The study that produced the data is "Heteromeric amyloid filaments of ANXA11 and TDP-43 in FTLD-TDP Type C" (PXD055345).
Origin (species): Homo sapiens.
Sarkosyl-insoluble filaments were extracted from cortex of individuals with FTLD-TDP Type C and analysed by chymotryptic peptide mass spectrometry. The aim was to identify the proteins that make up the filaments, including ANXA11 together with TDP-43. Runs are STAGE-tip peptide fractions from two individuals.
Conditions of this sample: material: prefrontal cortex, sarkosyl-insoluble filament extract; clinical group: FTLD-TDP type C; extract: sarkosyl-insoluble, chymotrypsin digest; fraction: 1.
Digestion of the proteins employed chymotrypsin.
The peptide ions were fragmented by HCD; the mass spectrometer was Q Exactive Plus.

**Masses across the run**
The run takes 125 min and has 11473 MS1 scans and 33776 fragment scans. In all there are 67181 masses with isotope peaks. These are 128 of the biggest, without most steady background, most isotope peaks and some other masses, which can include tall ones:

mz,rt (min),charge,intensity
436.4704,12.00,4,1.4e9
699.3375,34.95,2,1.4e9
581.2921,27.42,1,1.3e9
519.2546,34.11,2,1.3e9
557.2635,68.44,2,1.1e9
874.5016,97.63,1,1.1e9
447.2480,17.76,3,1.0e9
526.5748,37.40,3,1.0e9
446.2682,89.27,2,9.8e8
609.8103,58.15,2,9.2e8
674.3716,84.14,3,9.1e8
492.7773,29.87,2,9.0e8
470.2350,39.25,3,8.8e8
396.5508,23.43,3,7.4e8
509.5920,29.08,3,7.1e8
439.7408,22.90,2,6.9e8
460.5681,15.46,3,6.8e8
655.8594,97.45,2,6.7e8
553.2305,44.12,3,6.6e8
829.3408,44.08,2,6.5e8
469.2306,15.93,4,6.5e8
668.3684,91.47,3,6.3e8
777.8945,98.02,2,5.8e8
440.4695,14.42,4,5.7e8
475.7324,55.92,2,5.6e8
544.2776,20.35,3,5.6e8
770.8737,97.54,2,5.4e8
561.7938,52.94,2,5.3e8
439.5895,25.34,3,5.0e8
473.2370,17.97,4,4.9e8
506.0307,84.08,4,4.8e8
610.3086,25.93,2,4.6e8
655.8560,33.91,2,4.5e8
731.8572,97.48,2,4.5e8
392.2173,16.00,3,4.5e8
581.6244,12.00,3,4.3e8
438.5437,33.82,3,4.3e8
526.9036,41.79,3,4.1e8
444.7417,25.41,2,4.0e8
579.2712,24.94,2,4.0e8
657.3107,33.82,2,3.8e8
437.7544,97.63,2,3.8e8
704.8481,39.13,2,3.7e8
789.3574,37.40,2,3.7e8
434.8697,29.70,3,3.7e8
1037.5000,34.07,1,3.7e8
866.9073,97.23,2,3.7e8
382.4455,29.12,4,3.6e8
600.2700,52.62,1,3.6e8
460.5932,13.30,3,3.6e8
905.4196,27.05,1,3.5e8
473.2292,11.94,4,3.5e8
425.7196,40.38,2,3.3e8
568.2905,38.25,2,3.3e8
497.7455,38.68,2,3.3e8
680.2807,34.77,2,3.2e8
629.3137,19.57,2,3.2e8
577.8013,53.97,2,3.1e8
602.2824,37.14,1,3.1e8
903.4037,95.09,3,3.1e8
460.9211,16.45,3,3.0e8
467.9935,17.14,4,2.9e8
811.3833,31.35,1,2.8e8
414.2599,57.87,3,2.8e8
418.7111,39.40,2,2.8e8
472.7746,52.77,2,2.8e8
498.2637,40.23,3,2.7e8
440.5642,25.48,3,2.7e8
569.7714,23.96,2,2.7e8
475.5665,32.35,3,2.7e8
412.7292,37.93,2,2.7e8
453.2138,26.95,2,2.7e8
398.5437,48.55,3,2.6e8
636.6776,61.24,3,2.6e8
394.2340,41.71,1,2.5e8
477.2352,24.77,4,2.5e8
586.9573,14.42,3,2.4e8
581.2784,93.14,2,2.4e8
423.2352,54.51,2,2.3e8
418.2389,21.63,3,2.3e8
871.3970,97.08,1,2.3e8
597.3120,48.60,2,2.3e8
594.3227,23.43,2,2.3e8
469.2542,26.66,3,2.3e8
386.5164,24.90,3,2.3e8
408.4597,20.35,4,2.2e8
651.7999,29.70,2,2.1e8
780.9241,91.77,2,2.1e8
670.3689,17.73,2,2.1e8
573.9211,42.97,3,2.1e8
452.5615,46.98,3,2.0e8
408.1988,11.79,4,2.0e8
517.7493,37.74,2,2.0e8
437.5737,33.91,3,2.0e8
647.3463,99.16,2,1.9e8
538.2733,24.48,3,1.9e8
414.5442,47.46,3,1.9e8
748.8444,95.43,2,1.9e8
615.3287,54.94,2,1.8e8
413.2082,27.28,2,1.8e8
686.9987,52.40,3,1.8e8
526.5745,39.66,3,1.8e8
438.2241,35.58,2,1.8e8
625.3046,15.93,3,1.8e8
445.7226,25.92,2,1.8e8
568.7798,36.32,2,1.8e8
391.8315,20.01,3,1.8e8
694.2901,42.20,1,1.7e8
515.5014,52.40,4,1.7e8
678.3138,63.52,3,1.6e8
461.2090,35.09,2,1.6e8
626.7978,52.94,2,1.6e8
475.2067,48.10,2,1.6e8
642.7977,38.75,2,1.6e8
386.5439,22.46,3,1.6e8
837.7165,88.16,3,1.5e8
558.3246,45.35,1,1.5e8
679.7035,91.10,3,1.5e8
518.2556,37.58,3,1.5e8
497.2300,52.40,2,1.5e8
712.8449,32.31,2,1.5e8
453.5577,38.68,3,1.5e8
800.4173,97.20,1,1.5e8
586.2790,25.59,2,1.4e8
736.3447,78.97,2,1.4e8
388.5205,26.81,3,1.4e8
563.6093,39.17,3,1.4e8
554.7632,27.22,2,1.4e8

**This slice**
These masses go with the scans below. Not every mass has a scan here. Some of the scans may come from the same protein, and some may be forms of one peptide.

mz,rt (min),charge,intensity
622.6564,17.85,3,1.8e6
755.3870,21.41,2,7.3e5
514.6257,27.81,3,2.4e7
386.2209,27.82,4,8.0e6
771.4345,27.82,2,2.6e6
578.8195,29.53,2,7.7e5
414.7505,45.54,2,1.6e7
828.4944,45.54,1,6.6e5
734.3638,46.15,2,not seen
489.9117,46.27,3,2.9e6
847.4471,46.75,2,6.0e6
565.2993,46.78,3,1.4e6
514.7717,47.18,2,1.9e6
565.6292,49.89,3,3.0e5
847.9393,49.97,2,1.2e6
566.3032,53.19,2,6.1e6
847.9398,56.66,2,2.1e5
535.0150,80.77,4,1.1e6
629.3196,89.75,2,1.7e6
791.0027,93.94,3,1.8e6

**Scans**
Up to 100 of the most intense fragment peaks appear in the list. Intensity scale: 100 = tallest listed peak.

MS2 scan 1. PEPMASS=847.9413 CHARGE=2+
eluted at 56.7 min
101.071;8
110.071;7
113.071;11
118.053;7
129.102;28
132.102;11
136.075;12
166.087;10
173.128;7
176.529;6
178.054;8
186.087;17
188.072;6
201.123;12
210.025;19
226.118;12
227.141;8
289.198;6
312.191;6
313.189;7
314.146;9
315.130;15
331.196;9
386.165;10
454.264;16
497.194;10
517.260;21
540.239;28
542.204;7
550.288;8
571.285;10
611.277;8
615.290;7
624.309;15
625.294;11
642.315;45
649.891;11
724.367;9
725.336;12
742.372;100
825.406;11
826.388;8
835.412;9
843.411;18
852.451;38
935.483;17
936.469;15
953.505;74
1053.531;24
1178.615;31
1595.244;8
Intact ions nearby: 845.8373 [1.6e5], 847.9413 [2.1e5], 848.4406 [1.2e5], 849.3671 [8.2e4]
ID: KEQGQAPITPQQ(deam)GQAL (confidence 75%) or KEQGQAPITPQQGQ(deam)AL (confidence 10%) or another sequence or form (confidence 15%)
Too few site-determining ions to place the modification firmly.
Protein: Rho-related GTP-binding protein RhoG (RHOG, P84095)
Fragment assignments for the leading candidate:
132.102	y1
331.196	y3
517.260	y5
742.372	y7
843.411	y8
571.285	b5
642.315	b6
852.451	b8
953.505	b9
1178.615	b11
313.189	y3-H2O
725.336	y7-NH3
825.406	y8-H2O
826.388	y8-NH3
624.309	b6-H2O
625.294	b6-NH3
935.483	b9-H2O
936.469	b9-NH3
186.087	int. QG
226.118	int. PQ
312.191	int. PIT
314.146	int. QGQ
315.130	int. EQG
386.165	int. Q(deam)GQA
540.239	int. PQQ(deam)GQ
611.277	int. PQQ(deam)GQA
101.071	imm Q

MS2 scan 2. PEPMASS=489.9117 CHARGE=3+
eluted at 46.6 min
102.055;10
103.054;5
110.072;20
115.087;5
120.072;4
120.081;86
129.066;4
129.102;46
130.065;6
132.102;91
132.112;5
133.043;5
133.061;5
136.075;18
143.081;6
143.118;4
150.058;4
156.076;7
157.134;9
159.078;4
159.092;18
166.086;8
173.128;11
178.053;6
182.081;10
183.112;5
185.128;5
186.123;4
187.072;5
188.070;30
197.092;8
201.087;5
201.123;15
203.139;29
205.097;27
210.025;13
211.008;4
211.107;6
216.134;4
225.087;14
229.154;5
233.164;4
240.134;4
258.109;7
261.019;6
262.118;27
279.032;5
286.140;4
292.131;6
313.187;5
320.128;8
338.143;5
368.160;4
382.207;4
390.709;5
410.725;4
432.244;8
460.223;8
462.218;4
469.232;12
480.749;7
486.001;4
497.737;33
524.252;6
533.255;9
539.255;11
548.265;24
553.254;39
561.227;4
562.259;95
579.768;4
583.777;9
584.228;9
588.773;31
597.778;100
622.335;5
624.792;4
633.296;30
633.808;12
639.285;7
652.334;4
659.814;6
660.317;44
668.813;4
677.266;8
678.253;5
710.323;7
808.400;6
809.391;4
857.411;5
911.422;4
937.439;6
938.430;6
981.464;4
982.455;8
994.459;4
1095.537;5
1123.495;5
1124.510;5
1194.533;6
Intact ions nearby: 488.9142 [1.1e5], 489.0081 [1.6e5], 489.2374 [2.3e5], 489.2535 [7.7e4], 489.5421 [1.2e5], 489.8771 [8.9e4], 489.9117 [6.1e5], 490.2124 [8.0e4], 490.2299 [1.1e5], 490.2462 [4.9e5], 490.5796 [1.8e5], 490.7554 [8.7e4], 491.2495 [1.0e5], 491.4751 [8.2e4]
ID: EAHNRSLEGEAAAL (confidence 99%)
Protein: Neurofilament heavy polypeptide (NEFH, P12036)
Fragment assignments:
132.102	y1
203.139	y2
660.317	y7
201.087	b2
338.143	b3
808.400	b7
937.439	b8
469.232	b8++
994.459	b9
497.737	b9++
1123.495	b10
562.259	b10++
1194.533	b11
597.778	b11++
633.296	b12++
668.813	b13++
185.128	y2-H2O
460.223	b8-H2O++
553.254	b10-H2O++
588.773	b11-H2O++
624.792	b12-NH3++
659.814	b13-H2O++
102.055	a1
115.087	int. AA-CO
143.081	int. AA
159.078	int. EG-CO
173.128	int. SL-CO
183.112	int. SL-H2O
187.072	int. EG
201.123	int. SL
258.109	int. GEA
110.072	imm H

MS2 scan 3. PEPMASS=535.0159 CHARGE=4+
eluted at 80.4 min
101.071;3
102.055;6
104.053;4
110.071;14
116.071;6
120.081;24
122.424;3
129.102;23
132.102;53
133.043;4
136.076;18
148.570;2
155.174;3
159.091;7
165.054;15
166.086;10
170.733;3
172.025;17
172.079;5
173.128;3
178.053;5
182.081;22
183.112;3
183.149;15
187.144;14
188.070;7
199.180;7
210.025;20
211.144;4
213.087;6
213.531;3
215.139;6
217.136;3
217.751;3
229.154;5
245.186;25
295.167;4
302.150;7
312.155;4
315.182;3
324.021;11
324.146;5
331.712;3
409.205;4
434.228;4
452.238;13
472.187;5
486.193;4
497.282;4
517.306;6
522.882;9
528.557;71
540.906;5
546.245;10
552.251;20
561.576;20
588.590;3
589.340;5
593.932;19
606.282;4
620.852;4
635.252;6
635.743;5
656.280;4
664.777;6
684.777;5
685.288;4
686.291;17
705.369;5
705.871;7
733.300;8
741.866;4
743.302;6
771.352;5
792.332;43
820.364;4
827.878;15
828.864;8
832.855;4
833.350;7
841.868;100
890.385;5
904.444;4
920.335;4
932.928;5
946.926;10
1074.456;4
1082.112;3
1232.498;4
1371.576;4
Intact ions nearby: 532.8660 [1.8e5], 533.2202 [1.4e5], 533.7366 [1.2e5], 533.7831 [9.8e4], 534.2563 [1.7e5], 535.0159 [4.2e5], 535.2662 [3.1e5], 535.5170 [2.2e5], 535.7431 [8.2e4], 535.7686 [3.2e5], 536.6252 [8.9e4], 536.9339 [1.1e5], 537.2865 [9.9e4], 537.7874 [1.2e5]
ID: KWHPEVC(cam)HHC(cam)PDVPILL (confidence 99%)
Protein: Rho-related GTP-binding protein RhoG (RHOG, P84095)
Fragment assignments:
132.102	y1
245.186	y2
315.182	b2
452.238	b3
606.282	b9++
1371.576	b10
686.291	b10++
792.332	b12++
528.557	b12+++
841.868	b13++
561.576	b13+++
890.385	b14++
593.932	b14+++
946.926	b15++
434.228	b3-H2O
832.855	b13-H2O++
833.350	b13-NH3++
183.149	int. PI-CO
211.144	int. PI
213.087	int. PD
312.155	int. PDV
324.146	int. WH
409.205	int. PDVP
472.187	int. C(cam)PDV
102.055	imm E
110.071	imm H
133.043	imm C(cam)
159.091	imm W

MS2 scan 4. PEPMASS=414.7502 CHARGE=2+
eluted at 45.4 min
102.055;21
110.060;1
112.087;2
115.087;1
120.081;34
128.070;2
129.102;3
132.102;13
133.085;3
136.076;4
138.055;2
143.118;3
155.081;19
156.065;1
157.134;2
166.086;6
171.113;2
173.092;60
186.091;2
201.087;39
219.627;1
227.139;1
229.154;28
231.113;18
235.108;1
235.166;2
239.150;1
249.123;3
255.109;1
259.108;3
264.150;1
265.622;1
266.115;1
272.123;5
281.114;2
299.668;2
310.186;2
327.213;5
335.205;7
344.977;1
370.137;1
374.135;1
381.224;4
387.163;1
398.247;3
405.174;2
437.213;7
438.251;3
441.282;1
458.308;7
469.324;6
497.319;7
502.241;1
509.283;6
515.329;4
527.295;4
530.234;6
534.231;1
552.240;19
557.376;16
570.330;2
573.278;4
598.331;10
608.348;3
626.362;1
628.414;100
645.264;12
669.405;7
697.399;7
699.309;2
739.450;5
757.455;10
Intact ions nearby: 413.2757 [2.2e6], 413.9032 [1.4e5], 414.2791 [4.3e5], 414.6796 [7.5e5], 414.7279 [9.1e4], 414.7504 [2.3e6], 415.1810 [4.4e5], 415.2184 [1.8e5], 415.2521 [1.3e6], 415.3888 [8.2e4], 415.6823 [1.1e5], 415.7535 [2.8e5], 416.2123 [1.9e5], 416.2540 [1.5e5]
ID: AEAVRAVL (confidence 98%)
Protein: Rho-related GTP-binding protein RhoG (RHOG, P84095)
Fragment assignments:
132.102	y1
458.308	y4
557.376	y5
628.414	y6
757.455	y7
201.087	b2
272.123	b3
527.295	b5
264.150	b5++
598.331	b6
299.668	b6++
697.399	b7
441.282	y4-NH3
739.450	y7-H2O
509.283	b5-H2O
173.092	a2
669.405	a7
143.118	int. AV-CO
171.113	int. AV
327.213	int. AVR
102.055	imm E
112.087	imm R-NH3

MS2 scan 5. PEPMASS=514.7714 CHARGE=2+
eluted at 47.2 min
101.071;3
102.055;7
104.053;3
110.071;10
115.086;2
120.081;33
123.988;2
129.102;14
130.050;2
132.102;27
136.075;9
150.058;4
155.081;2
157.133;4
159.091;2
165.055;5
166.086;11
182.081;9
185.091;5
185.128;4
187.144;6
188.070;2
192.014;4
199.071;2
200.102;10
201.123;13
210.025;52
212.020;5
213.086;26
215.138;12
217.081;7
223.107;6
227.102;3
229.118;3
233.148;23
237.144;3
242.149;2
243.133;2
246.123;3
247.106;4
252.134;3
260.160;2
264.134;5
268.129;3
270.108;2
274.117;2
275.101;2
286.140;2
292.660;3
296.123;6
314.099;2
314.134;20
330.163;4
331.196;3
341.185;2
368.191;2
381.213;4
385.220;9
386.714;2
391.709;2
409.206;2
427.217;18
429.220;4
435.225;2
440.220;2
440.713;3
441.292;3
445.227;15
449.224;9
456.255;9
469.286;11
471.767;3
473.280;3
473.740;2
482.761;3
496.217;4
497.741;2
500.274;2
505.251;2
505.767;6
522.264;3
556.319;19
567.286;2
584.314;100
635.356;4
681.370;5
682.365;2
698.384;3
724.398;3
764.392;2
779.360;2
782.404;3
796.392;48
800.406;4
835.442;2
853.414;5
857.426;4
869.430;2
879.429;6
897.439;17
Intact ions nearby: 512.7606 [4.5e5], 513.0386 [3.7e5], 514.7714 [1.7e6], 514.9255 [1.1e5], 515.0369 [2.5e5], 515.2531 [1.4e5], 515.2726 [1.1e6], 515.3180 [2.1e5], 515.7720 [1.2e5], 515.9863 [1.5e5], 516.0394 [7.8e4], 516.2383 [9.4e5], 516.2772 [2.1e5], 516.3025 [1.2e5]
ID: DLRAQPDTL (confidence 99%)
Protein: Rho-related GTP-binding protein RhoG (RHOG, P84095)
Fragment assignments:
132.102	y1
233.148	y2
445.227	y4
229.118	b2
385.220	b3
456.255	b4
584.314	b5
292.660	b5++
681.370	b6
341.185	b6++
796.392	b7
897.439	b8
449.224	b8++
215.138	y2-H2O
330.163	y3-H2O
427.217	y4-H2O
391.709	y7-H2O++
368.191	b3-NH3
567.286	b5-NH3
779.360	b7-NH3
879.429	b8-H2O
440.220	b8-H2O++
440.713	b8-NH3++
201.123	a2
556.319	a5
505.767	precursor-H2O++
185.091	int. PD-CO
199.071	int. DT-H2O
200.102	int. AQ
213.086	int. PD
217.081	int. DT
296.123	int. PDT-H2O
314.134	int. PDT
469.286	int. LRAQ
101.071	imm Q

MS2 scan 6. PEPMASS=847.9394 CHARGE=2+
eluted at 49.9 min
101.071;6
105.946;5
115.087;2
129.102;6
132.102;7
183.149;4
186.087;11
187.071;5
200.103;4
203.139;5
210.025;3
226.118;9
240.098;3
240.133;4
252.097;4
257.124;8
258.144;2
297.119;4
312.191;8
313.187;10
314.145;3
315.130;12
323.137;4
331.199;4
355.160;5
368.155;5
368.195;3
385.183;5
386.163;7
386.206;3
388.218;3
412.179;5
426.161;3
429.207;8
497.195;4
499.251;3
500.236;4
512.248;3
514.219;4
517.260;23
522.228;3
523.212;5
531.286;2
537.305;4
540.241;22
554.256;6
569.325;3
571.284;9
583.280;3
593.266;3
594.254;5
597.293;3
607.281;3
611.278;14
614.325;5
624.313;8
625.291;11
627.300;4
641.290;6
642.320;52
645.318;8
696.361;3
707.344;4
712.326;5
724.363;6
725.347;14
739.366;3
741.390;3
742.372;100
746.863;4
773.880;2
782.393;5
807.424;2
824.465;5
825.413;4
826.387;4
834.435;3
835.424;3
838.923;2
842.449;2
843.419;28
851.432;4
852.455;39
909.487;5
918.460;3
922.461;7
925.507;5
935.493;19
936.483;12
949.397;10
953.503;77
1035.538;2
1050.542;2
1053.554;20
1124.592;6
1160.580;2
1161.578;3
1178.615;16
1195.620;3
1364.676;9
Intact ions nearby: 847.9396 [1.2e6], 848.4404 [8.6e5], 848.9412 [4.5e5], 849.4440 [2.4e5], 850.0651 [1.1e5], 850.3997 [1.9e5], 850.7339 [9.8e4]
ID: KEQGQAPITPQQ(deam)GQAL (confidence 98%)
Protein: Rho-related GTP-binding protein RhoG (RHOG, P84095)
Fragment assignments:
132.102	y1
203.139	y2
331.199	y3
388.218	y4
517.260	y5
645.318	y6
742.372	y7
843.419	y8
1053.554	y10
1124.592	y11
258.144	b2
386.206	b3
571.284	b5
642.320	b6
739.366	b7
852.455	b8
953.503	b9
1178.615	b11
1364.676	b13
782.393	b15++
313.187	y3-H2O
500.236	y5-NH3
725.347	y7-NH3
825.413	y8-H2O
826.387	y8-NH3
1035.538	y10-H2O
240.133	b2-H2O
368.195	b3-H2O
554.256	b5-NH3
624.313	b6-H2O
625.291	b6-NH3
835.424	b8-NH3
935.493	b9-H2O
936.483	b9-NH3
1161.578	b11-NH3
773.880	b15-NH3++
614.325	a6
824.465	a8
925.507	a9
186.087	int. QG
187.071	int. Q(deam)G
200.103	int. QA
226.118	int. PQ
257.124	int. GQA
297.119	int. EQG-H2O
312.191	int. PIT
314.145	int. QGQ
315.130	int. EQG
355.160	int. PQQ(deam)
385.183	int. QGQA
412.179	int. PQQ(deam)G
537.305	int. PITPQ
540.241	int. PQQ(deam)GQ
611.278	int. PQQ(deam)GQA
101.071	imm Q

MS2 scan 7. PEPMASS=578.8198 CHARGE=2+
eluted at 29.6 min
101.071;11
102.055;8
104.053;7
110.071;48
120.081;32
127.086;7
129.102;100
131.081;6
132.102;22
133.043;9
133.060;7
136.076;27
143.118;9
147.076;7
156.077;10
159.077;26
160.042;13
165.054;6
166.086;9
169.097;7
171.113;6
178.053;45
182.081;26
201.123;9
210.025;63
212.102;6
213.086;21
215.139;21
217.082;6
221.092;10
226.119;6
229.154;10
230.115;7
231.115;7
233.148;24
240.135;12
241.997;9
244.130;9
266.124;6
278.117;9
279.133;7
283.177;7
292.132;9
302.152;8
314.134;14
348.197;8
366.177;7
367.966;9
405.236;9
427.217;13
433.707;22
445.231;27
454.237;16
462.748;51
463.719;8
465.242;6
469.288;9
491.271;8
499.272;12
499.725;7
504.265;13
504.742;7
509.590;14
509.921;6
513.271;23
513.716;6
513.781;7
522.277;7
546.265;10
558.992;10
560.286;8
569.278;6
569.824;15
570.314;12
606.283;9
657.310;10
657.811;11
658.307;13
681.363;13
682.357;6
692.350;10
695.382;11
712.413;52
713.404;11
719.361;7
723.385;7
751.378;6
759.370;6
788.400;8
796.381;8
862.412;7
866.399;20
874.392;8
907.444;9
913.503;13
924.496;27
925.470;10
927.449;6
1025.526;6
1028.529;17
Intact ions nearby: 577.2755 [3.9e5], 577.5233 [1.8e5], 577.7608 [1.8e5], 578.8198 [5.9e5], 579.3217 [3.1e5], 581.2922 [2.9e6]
Relative to scan 5, the neutral mass is about 128.10 Da heavier. The peaks in common include that scan's y1, y2 and y4. Shifted by that mass, divided by the ion's charge: scan 5's b5 to 712.413 (b6 here), b6++ to 405.236 (b7++ here), b7 to 924.496 (b8 here), b8 to 1025.526 (b9 here), b8++ to 513.271 (b9++ here).
ID: KDLRAQPDTL (confidence 99%)
Protein: Rho-related GTP-binding protein RhoG (RHOG, P84095)
Fragment assignments:
132.102	y1
233.148	y2
445.231	y4
913.503	y8
1028.529	y9
244.130	b2
712.413	b6
405.236	b7++
924.496	b8
462.748	b8++
1025.526	b9
513.271	b9++
215.139	y2-H2O
427.217	y4-H2O
226.119	b2-H2O
695.382	b6-NH3
348.197	b6-NH3++
454.237	b8-NH3++
504.265	b9-H2O++
569.824	precursor-H2O++
570.314	precursor-NH3++
314.134	int. PDT
469.288	int. LRAQ
101.071	imm Q

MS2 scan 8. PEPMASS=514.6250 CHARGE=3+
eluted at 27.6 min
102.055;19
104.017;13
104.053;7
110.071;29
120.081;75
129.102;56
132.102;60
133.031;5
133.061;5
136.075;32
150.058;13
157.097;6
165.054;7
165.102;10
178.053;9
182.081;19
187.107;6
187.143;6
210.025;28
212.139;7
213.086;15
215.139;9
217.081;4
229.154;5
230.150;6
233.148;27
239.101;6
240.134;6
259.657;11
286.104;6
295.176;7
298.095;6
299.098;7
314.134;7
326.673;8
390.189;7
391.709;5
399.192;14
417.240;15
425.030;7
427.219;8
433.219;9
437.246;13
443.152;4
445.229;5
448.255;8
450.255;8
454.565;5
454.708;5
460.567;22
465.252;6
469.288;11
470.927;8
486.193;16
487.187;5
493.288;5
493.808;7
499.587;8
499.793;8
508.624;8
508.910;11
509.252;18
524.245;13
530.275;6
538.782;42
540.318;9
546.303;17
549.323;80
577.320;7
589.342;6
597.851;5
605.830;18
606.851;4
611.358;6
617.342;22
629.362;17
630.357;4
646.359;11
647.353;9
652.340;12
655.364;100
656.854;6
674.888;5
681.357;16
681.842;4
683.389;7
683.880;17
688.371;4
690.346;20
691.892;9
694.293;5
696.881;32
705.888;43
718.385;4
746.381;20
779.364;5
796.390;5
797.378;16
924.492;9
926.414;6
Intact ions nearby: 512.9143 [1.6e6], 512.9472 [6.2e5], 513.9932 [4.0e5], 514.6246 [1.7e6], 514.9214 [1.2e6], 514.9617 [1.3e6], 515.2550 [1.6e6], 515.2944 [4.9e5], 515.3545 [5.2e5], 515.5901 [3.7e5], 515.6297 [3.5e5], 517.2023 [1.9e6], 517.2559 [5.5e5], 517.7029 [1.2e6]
Against scan 7, the neutral mass is about 385.23 Da heavier. Shared peaks include that scan's y1, y2 and y4. Shifted by that mass, divided by the ion's charge: scan 7's b2 to 629.362 (b6 here), b7++ to 597.851 (b11++ here), b8++ to 655.364 (b12++ here), b9++ to 705.888 (b13++ here).
ID: VGTKKDLRAQPDTL (confidence 90%)
Protein: Rho-related GTP-binding protein RhoG (RHOG, P84095)
Fragment assignments:
132.102	y1
233.148	y2
445.229	y4
157.097	b2
629.362	b6
549.323	b10++
597.851	b11++
655.364	b12++
705.888	b13++
215.139	y2-H2O
427.219	y4-H2O
391.709	y7-H2O++
448.255	y8-H2O++
240.134	b3-H2O
540.318	b10-H2O++
589.342	b11-NH3++
646.359	b12-H2O++
696.881	b13-H2O++
129.102	a2
230.150	a3
508.624	precursor-H2O+++
314.134	int. PDT
469.288	int. LRAQ

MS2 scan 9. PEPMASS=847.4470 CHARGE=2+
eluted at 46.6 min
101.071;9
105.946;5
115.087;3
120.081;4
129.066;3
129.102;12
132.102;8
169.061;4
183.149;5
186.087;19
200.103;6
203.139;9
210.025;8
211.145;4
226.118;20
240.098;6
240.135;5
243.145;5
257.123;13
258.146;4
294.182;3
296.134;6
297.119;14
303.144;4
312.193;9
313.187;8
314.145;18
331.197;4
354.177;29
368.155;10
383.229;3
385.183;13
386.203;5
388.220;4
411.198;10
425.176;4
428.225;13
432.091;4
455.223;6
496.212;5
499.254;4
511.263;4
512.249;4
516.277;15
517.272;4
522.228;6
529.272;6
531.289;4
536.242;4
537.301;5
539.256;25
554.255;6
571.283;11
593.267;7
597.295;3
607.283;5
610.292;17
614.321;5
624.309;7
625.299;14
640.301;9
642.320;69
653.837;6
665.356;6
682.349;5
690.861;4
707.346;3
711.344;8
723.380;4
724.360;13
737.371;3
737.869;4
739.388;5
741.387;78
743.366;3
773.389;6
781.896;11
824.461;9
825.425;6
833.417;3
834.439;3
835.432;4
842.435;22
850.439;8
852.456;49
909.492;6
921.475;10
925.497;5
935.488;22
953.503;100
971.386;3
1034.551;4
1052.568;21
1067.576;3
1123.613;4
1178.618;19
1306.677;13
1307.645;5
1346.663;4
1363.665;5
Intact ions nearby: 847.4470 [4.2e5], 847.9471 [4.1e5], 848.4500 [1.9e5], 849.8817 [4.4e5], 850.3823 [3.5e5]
Relative to scan 6, this peptide measures about 0.98 Da lighter. Recurring here: scan 6's b6, b8, b9, b11, y1, y2, y3 and y4. Moved by the same mass, divided by the ion's charge: that scan's b15++ to 781.896, y5 to 516.277, y7 to 741.387, y8 to 842.435, y10 to 1052.568.
ID: KEQGQAPITPQQGQAL (confidence 99%)
Protein: Rho-related GTP-binding protein RhoG (RHOG, P84095)
Fragment assignments:
132.102	y1
203.139	y2
331.197	y3
388.220	y4
516.277	y5
741.387	y7
842.435	y8
1052.568	y10
1123.613	y11
258.146	b2
386.203	b3
571.283	b5
642.320	b6
852.456	b8
953.503	b9
1178.618	b11
1306.677	b12
653.837	b12++
682.349	b13++
781.896	b15++
313.187	y3-H2O
499.254	y5-NH3
724.360	y7-NH3
1034.551	y10-H2O
240.135	b2-H2O
554.255	b5-NH3
624.309	b6-H2O
625.299	b6-NH3
834.439	b8-H2O
835.432	b8-NH3
935.488	b9-H2O
517.272	b10-NH3++
1346.663	b13-NH3
737.371	b14-H2O++
737.869	b14-NH3++
773.389	b15-NH3++
614.321	a6
824.461	a8
183.149	int. PI-CO
186.087	int. QG
200.103	int. QA
211.145	int. PI
226.118	int. PQ
257.123	int. QQ
294.182	int. PIT-H2O
312.193	int. PIT
314.145	int. QGQ
354.177	int. PQQ
383.229	int. APIT
385.183	int. QGQA
411.198	int. PQQG
455.223	int. TPQQ
537.301	int. PITPQ
539.256	int. PQQGQ
610.292	int. PQQGQA
665.356	int. PITPQQ
101.071	imm Q

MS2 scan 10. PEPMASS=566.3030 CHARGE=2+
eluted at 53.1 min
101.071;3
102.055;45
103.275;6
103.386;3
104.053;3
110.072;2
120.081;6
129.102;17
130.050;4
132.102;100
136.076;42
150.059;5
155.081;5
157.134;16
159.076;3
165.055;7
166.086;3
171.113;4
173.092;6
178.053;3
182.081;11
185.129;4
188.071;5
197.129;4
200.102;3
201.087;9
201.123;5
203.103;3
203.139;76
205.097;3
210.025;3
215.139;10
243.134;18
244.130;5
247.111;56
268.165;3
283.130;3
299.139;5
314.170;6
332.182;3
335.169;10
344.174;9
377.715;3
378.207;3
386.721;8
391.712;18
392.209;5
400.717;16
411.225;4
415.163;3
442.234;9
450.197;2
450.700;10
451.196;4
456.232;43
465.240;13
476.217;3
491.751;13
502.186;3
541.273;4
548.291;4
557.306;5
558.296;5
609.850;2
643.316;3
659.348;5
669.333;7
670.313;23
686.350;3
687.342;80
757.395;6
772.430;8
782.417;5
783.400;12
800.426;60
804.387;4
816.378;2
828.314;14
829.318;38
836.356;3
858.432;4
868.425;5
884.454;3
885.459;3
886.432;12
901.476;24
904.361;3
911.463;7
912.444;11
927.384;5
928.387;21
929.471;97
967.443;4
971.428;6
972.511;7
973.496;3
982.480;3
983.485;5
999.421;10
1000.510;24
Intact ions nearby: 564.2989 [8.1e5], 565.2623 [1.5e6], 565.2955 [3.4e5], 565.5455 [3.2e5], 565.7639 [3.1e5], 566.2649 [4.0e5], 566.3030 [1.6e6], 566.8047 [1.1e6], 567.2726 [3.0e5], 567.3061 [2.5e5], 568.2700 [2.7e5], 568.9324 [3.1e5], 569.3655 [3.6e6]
ID: QARTTELEAL (confidence 99%)
Protein: Neurofilament heavy polypeptide (NEFH, P12036)
Fragment assignments:
132.102	y1
203.139	y2
332.182	y3
200.102	b2
558.296	b5
687.342	b6
344.174	b6++
800.426	b7
400.717	b7++
929.471	b8
465.240	b8++
1000.510	b9
185.129	y2-H2O
314.170	y3-H2O
541.273	b5-NH3
669.333	b6-H2O
670.313	b6-NH3
335.169	b6-H2O++
782.417	b7-H2O
783.400	b7-NH3
391.712	b7-H2O++
911.463	b8-H2O
912.444	b8-NH3
456.232	b8-H2O++
983.485	b9-NH3
491.751	b9-H2O++
101.071	a1
659.348	a6
772.430	a7
901.476	a8
972.511	a9
173.092	int. EA-CO
201.087	int. EA
203.103	int. TT
215.139	int. EL-CO
243.134	int. EL
102.055	imm E

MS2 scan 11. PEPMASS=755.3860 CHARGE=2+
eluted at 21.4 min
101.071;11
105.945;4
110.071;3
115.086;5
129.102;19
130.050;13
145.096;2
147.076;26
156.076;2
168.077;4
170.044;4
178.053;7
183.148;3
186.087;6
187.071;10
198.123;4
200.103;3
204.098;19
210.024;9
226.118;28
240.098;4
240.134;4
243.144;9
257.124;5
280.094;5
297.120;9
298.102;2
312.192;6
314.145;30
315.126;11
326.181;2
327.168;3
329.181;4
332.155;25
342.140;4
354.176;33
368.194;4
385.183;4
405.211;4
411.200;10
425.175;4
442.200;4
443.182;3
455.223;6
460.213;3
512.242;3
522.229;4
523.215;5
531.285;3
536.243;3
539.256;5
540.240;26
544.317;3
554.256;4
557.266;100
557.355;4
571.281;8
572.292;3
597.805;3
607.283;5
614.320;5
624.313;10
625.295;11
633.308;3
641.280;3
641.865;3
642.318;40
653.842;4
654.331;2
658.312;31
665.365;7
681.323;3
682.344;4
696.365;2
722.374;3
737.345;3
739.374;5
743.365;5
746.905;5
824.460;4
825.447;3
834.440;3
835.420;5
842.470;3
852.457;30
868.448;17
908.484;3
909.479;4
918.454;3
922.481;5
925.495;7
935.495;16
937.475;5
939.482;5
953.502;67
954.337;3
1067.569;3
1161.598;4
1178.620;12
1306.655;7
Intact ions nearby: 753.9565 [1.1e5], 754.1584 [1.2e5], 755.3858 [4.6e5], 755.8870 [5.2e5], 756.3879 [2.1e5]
Relative to scan 9, this peptide measures about 184.12 Da lighter. The peaks in common include that scan's b5, b6, b8, b9, b11, b12, b12++ and b13++. Shifted by that mass: scan 9's y3 to 147.076 (y1 here), y4 to 204.098 (y2 here), y5 to 332.155 (y3 here), y7 to 557.266 (y5 here), y8 to 658.312 (y6 here).
ID: KEQGQAPITPQQGQ (confidence 99%)
Protein: Rho-related GTP-binding protein RhoG (RHOG, P84095)
Fragment assignments:
147.076	y1
204.098	y2
332.155	y3
460.213	y4
557.266	y5
658.312	y6
868.448	y8
939.482	y9
571.281	b5
642.318	b6
739.374	b7
852.457	b8
953.502	b9
1178.620	b11
1306.655	b12
653.842	b12++
682.344	b13++
130.050	y1-NH3
186.087	y2-H2O
187.071	y2-NH3
314.145	y3-H2O
315.126	y3-NH3
442.200	y4-H2O
443.182	y4-NH3
540.240	y5-NH3
641.280	y6-NH3
240.134	b2-H2O
368.194	b3-H2O
554.256	b5-NH3
624.313	b6-H2O
625.295	b6-NH3
834.440	b8-H2O
835.420	b8-NH3
935.495	b9-H2O
1161.598	b11-NH3
614.320	a6
824.460	a8
198.123	int. PQ-CO
200.103	int. QA
226.118	int. PQ
257.124	int. QQ
312.192	int. PIT
327.168	int. TPQ
354.176	int. PQQ
385.183	int. QGQA
411.200	int. PQQG
455.223	int. TPQQ
101.071	imm Q

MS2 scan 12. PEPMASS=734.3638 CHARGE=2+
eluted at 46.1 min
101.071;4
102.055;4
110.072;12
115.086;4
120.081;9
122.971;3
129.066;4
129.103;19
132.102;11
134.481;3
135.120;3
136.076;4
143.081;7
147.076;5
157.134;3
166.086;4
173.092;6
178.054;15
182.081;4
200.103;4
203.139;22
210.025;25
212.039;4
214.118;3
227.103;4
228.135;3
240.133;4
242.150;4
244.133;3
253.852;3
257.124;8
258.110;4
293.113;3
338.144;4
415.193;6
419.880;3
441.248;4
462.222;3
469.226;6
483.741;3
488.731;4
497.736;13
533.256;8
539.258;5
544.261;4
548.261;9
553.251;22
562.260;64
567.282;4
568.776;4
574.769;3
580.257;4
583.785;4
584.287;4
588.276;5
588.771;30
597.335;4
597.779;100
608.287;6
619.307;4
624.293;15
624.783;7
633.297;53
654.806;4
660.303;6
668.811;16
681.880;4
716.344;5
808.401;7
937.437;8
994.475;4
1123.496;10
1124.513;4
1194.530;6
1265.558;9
Same neutral mass as scan 2, in a different charge state and at about the same time. The peaks in common include scan 2's b10, b10++, b11, b11++, b12++, b13++, y1 and y2.
ID: EAHNRSLEGEAAAL (confidence 99%)
Protein: Neurofilament heavy polypeptide (NEFH, P12036)
Fragment assignments:
132.102	y1
203.139	y2
338.144	b3
608.287	b5
808.401	b7
937.437	b8
469.226	b8++
994.475	b9
497.736	b9++
1123.496	b10
562.260	b10++
1194.530	b11
597.779	b11++
633.297	b12++
668.811	b13++
488.731	b9-H2O++
553.251	b10-H2O++
588.771	b11-H2O++
624.293	b12-H2O++
624.783	b12-NH3++
660.303	b13-NH3++
102.055	a1
173.092	a2
115.086	int. AA-CO
143.081	int. AA
214.118	int. AAA
258.110	int. GEA
110.072	imm H

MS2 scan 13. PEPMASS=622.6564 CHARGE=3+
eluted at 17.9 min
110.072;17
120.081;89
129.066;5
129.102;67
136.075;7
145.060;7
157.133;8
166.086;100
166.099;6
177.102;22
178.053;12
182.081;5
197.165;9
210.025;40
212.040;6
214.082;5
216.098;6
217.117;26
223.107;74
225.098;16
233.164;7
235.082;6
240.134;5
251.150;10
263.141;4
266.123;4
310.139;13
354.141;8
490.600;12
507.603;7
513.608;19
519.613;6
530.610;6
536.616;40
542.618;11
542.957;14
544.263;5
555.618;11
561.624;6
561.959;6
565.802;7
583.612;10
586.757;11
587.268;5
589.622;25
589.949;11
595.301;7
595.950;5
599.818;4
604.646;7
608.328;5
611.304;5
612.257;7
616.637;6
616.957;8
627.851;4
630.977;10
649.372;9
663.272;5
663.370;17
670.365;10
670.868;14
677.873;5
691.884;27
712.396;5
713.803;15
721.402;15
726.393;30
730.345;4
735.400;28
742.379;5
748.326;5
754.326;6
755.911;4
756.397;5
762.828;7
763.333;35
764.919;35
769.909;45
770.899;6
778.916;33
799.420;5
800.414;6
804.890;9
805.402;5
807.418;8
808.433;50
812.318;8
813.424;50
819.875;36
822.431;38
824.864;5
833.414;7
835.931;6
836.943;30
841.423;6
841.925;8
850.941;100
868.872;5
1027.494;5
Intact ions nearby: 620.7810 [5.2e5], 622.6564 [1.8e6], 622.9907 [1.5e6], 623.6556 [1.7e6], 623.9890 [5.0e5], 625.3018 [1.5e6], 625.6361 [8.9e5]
ID: ALARKGGAGGTRSAAGSSSGF (confidence 90%)
Protein: Neurofilament heavy polypeptide (NEFH, P12036)
Fragment assignments:
166.086	y1
223.107	y2
310.139	y3
612.257	y7
841.423	y19++
627.851	b14++
663.370	b15++
691.884	b16++
735.400	b17++
778.916	b18++
822.431	b19++
850.941	b20++
726.393	b17-H2O++
769.909	b18-H2O++
813.424	b19-H2O++
157.133	a2
129.066	int. GA
145.060	int. GS
216.098	int. GGT
120.081	imm F
841.925	y19++ iso1

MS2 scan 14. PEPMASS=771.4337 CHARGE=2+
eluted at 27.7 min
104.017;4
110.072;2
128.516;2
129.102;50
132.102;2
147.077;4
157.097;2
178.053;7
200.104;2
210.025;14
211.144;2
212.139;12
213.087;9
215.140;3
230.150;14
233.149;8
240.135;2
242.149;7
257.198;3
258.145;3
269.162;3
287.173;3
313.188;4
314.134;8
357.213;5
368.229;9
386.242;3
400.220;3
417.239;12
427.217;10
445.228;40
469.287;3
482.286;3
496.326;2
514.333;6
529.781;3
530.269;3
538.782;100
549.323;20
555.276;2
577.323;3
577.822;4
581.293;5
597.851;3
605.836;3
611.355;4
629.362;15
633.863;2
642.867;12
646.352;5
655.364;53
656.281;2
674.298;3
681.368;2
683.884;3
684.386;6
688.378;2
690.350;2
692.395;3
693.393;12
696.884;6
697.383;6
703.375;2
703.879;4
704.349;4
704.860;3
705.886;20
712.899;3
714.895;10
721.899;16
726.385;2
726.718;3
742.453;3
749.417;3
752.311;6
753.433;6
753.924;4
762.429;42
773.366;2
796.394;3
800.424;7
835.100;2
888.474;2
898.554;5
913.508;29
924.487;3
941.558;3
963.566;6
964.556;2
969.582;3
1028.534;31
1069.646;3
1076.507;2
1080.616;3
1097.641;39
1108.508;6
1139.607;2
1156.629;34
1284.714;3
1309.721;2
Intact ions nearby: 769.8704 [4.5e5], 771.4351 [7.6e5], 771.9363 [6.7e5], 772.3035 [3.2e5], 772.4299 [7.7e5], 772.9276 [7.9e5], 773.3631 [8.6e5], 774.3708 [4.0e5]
The same neutral mass as scan 8, in a different charge state and at about the same time. The peaks in common include scan 8's b6, b10++, b11++, b12++, b13++, y1, y2 and y4.
ID: VGTKKDLRAQPDTL (confidence 99%)
Protein: Rho-related GTP-binding protein RhoG (RHOG, P84095)
Fragment assignments:
132.102	y1
233.149	y2
445.228	y4
800.424	y7
913.508	y8
1028.534	y9
1156.629	y10
1284.714	y11
642.867	y11++
693.393	y12++
721.899	y13++
157.097	b2
258.145	b3
386.242	b4
514.333	b5
629.362	b6
969.582	b9
1097.641	b10
549.323	b10++
597.851	b11++
1309.721	b12
655.364	b12++
705.886	b13++
215.140	y2-H2O
427.217	y4-H2O
555.276	y5-H2O
1139.607	y10-NH3
633.863	y11-H2O++
684.386	y12-H2O++
712.899	y13-H2O++
240.135	b3-H2O
368.229	b4-H2O
496.326	b5-H2O
611.355	b6-H2O
1080.616	b10-NH3
646.352	b12-H2O++
696.884	b13-H2O++
129.102	a2
230.150	a3
1069.646	a10
762.429	precursor-H2O++
200.104	int. AQ
213.087	int. PD
257.198	int. KK
269.162	int. GTK-H2O
287.173	int. GTK
314.134	int. PDT
357.213	int. KDL
469.287	int. LRAQ
697.383	b13-H2O++ iso1

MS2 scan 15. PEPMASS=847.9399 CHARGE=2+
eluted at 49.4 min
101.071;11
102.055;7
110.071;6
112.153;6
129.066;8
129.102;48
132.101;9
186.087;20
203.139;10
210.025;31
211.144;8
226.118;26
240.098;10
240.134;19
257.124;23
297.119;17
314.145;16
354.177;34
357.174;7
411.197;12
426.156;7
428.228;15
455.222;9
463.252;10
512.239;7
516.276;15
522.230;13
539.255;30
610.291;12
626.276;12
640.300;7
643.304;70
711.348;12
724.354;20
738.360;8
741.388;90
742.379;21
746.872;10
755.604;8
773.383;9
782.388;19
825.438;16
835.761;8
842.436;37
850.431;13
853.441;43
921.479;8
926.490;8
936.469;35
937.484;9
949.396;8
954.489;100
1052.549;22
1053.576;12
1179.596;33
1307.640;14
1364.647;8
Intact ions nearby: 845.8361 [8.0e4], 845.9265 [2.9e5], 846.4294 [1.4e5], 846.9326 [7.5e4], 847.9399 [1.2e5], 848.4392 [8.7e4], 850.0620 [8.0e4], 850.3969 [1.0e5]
ID: KEQ(deam)GQAPITPQQGQAL (confidence 50%) or KEQGQ(deam)APITPQQGQAL (confidence 40%)
Too few site-determining ions to place the modification firmly.
Protein: Rho-related GTP-binding protein RhoG (RHOG, P84095)
Fragment assignments for the leading candidate:
132.101	y1
203.139	y2
516.276	y5
741.388	y7
842.436	y8
643.304	b6
853.441	b8
954.489	b9
1179.596	b11
746.872	b14++
782.388	b15++
724.354	y7-NH3
240.134	b2-H2O
626.276	b6-NH3
936.469	b9-H2O
738.360	b14-NH3++
773.383	b15-H2O++
926.490	a9
186.087	int. GQ
211.144	int. PI
226.118	int. PQ
257.124	int. QQ
314.145	int. QQG
354.177	int. PQQ
411.197	int. PQQG
455.222	int. TPQQ
539.255	int. PQQGQ
610.291	int. PQQGQA
101.071	imm Q
102.055	imm E

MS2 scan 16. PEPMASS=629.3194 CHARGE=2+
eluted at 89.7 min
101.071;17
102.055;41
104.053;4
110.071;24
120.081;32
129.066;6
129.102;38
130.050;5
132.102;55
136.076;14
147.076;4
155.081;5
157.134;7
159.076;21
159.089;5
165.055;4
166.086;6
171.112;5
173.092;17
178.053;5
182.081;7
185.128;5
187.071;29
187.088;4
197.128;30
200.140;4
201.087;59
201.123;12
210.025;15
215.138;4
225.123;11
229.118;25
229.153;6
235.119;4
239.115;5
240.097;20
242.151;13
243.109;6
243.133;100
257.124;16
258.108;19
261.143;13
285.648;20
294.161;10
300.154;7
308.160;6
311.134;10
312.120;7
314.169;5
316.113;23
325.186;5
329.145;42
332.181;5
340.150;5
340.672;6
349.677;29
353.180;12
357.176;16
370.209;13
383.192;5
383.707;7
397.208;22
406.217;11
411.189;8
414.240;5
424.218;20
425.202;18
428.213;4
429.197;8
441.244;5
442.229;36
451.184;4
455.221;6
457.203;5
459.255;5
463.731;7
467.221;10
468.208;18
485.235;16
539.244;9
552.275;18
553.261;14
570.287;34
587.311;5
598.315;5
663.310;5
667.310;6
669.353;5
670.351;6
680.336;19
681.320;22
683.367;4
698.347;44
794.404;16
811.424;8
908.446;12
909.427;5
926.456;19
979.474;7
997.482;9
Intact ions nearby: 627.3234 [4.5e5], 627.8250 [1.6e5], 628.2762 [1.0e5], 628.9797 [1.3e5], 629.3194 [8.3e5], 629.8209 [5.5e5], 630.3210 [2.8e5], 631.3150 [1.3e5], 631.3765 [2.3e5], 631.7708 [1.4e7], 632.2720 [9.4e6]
ID: QEAIQQLDAEL (confidence 99%)
Protein: Neurofilament heavy polypeptide (NEFH, P12036)
Fragment assignments:
132.102	y1
261.143	y2
332.181	y3
258.108	b2
329.145	b3
442.229	b4
570.287	b5
698.347	b6
811.424	b7
926.456	b8
997.482	b9
243.133	y2-H2O
314.169	y3-H2O
429.197	y4-H2O
240.097	b2-H2O
311.134	b3-H2O
312.120	b3-NH3
424.218	b4-H2O
425.202	b4-NH3
552.275	b5-H2O
553.261	b5-NH3
680.336	b6-H2O
681.320	b6-NH3
794.404	b7-NH3
908.446	b8-H2O
909.427	b8-NH3
979.474	b9-H2O
101.071	a1
670.351	a6
157.134	int. AI-CO
159.076	int. DA-CO
173.092	int. EA-CO
185.128	int. AI
187.071	int. DA
201.087	int. EA
201.123	int. LD-CO
229.118	int. LD
242.151	int. IQ
257.124	int. QQ
300.154	int. LDA
316.113	int. DAE
357.176	int. QLD
370.209	int. IQQ
428.213	int. QLDA
441.244	int. AIQQ
485.235	int. QQLD
102.055	imm E

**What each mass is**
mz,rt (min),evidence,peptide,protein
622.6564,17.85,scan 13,ALARKGGAGGTRSAAGSSSGF,NEFH
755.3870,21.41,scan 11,KEQGQAPITPQQGQ,RHOG
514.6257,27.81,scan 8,VGTKKDLRAQPDTL,RHOG
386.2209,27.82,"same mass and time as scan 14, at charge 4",VGTKKDLRAQPDTL,RHOG
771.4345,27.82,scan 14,VGTKKDLRAQPDTL,RHOG
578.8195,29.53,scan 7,KDLRAQPDTL,RHOG
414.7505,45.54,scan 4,AEAVRAVL,RHOG
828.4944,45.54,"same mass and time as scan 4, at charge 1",AEAVRAVL,RHOG
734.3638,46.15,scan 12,EAHNRSLEGEAAAL,NEFH
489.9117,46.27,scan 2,EAHNRSLEGEAAAL,NEFH
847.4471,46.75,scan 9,KEQGQAPITPQQGQAL,RHOG
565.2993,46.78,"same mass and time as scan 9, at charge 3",KEQGQAPITPQQGQAL,RHOG
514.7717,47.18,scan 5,DLRAQPDTL,RHOG
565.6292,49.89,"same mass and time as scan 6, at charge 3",KEQGQAPITPQQ(deam)GQAL,RHOG
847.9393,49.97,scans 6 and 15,KEQGQAPITPQQ(deam)GQAL,RHOG
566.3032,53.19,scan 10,QARTTELEAL,NEFH
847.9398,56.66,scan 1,KEQGQAPITPQQ(deam)GQAL (site uncertain),RHOG
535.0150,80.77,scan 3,KWHPEVC(cam)HHC(cam)PDVPILL,RHOG
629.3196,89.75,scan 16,QEAIQQLDAEL,NEFH
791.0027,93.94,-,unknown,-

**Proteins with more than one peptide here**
- Scans 1, 3, 4, 5, 6, 7, 8, 9, 11, 14 and 15: 7 peptides of Rho-related GTP-binding protein RhoG (RHOG, P84095). These scans cover residues 96-126, 130-145 and 170-177 of its 191 residues.
- Scans 2, 10, 12, 13 and 16: 4 peptides of Neurofilament heavy polypeptide (NEFH, P12036). These scans cover residues 27-47, 119-132, 326-335 and 361-371 of its 1020 residues.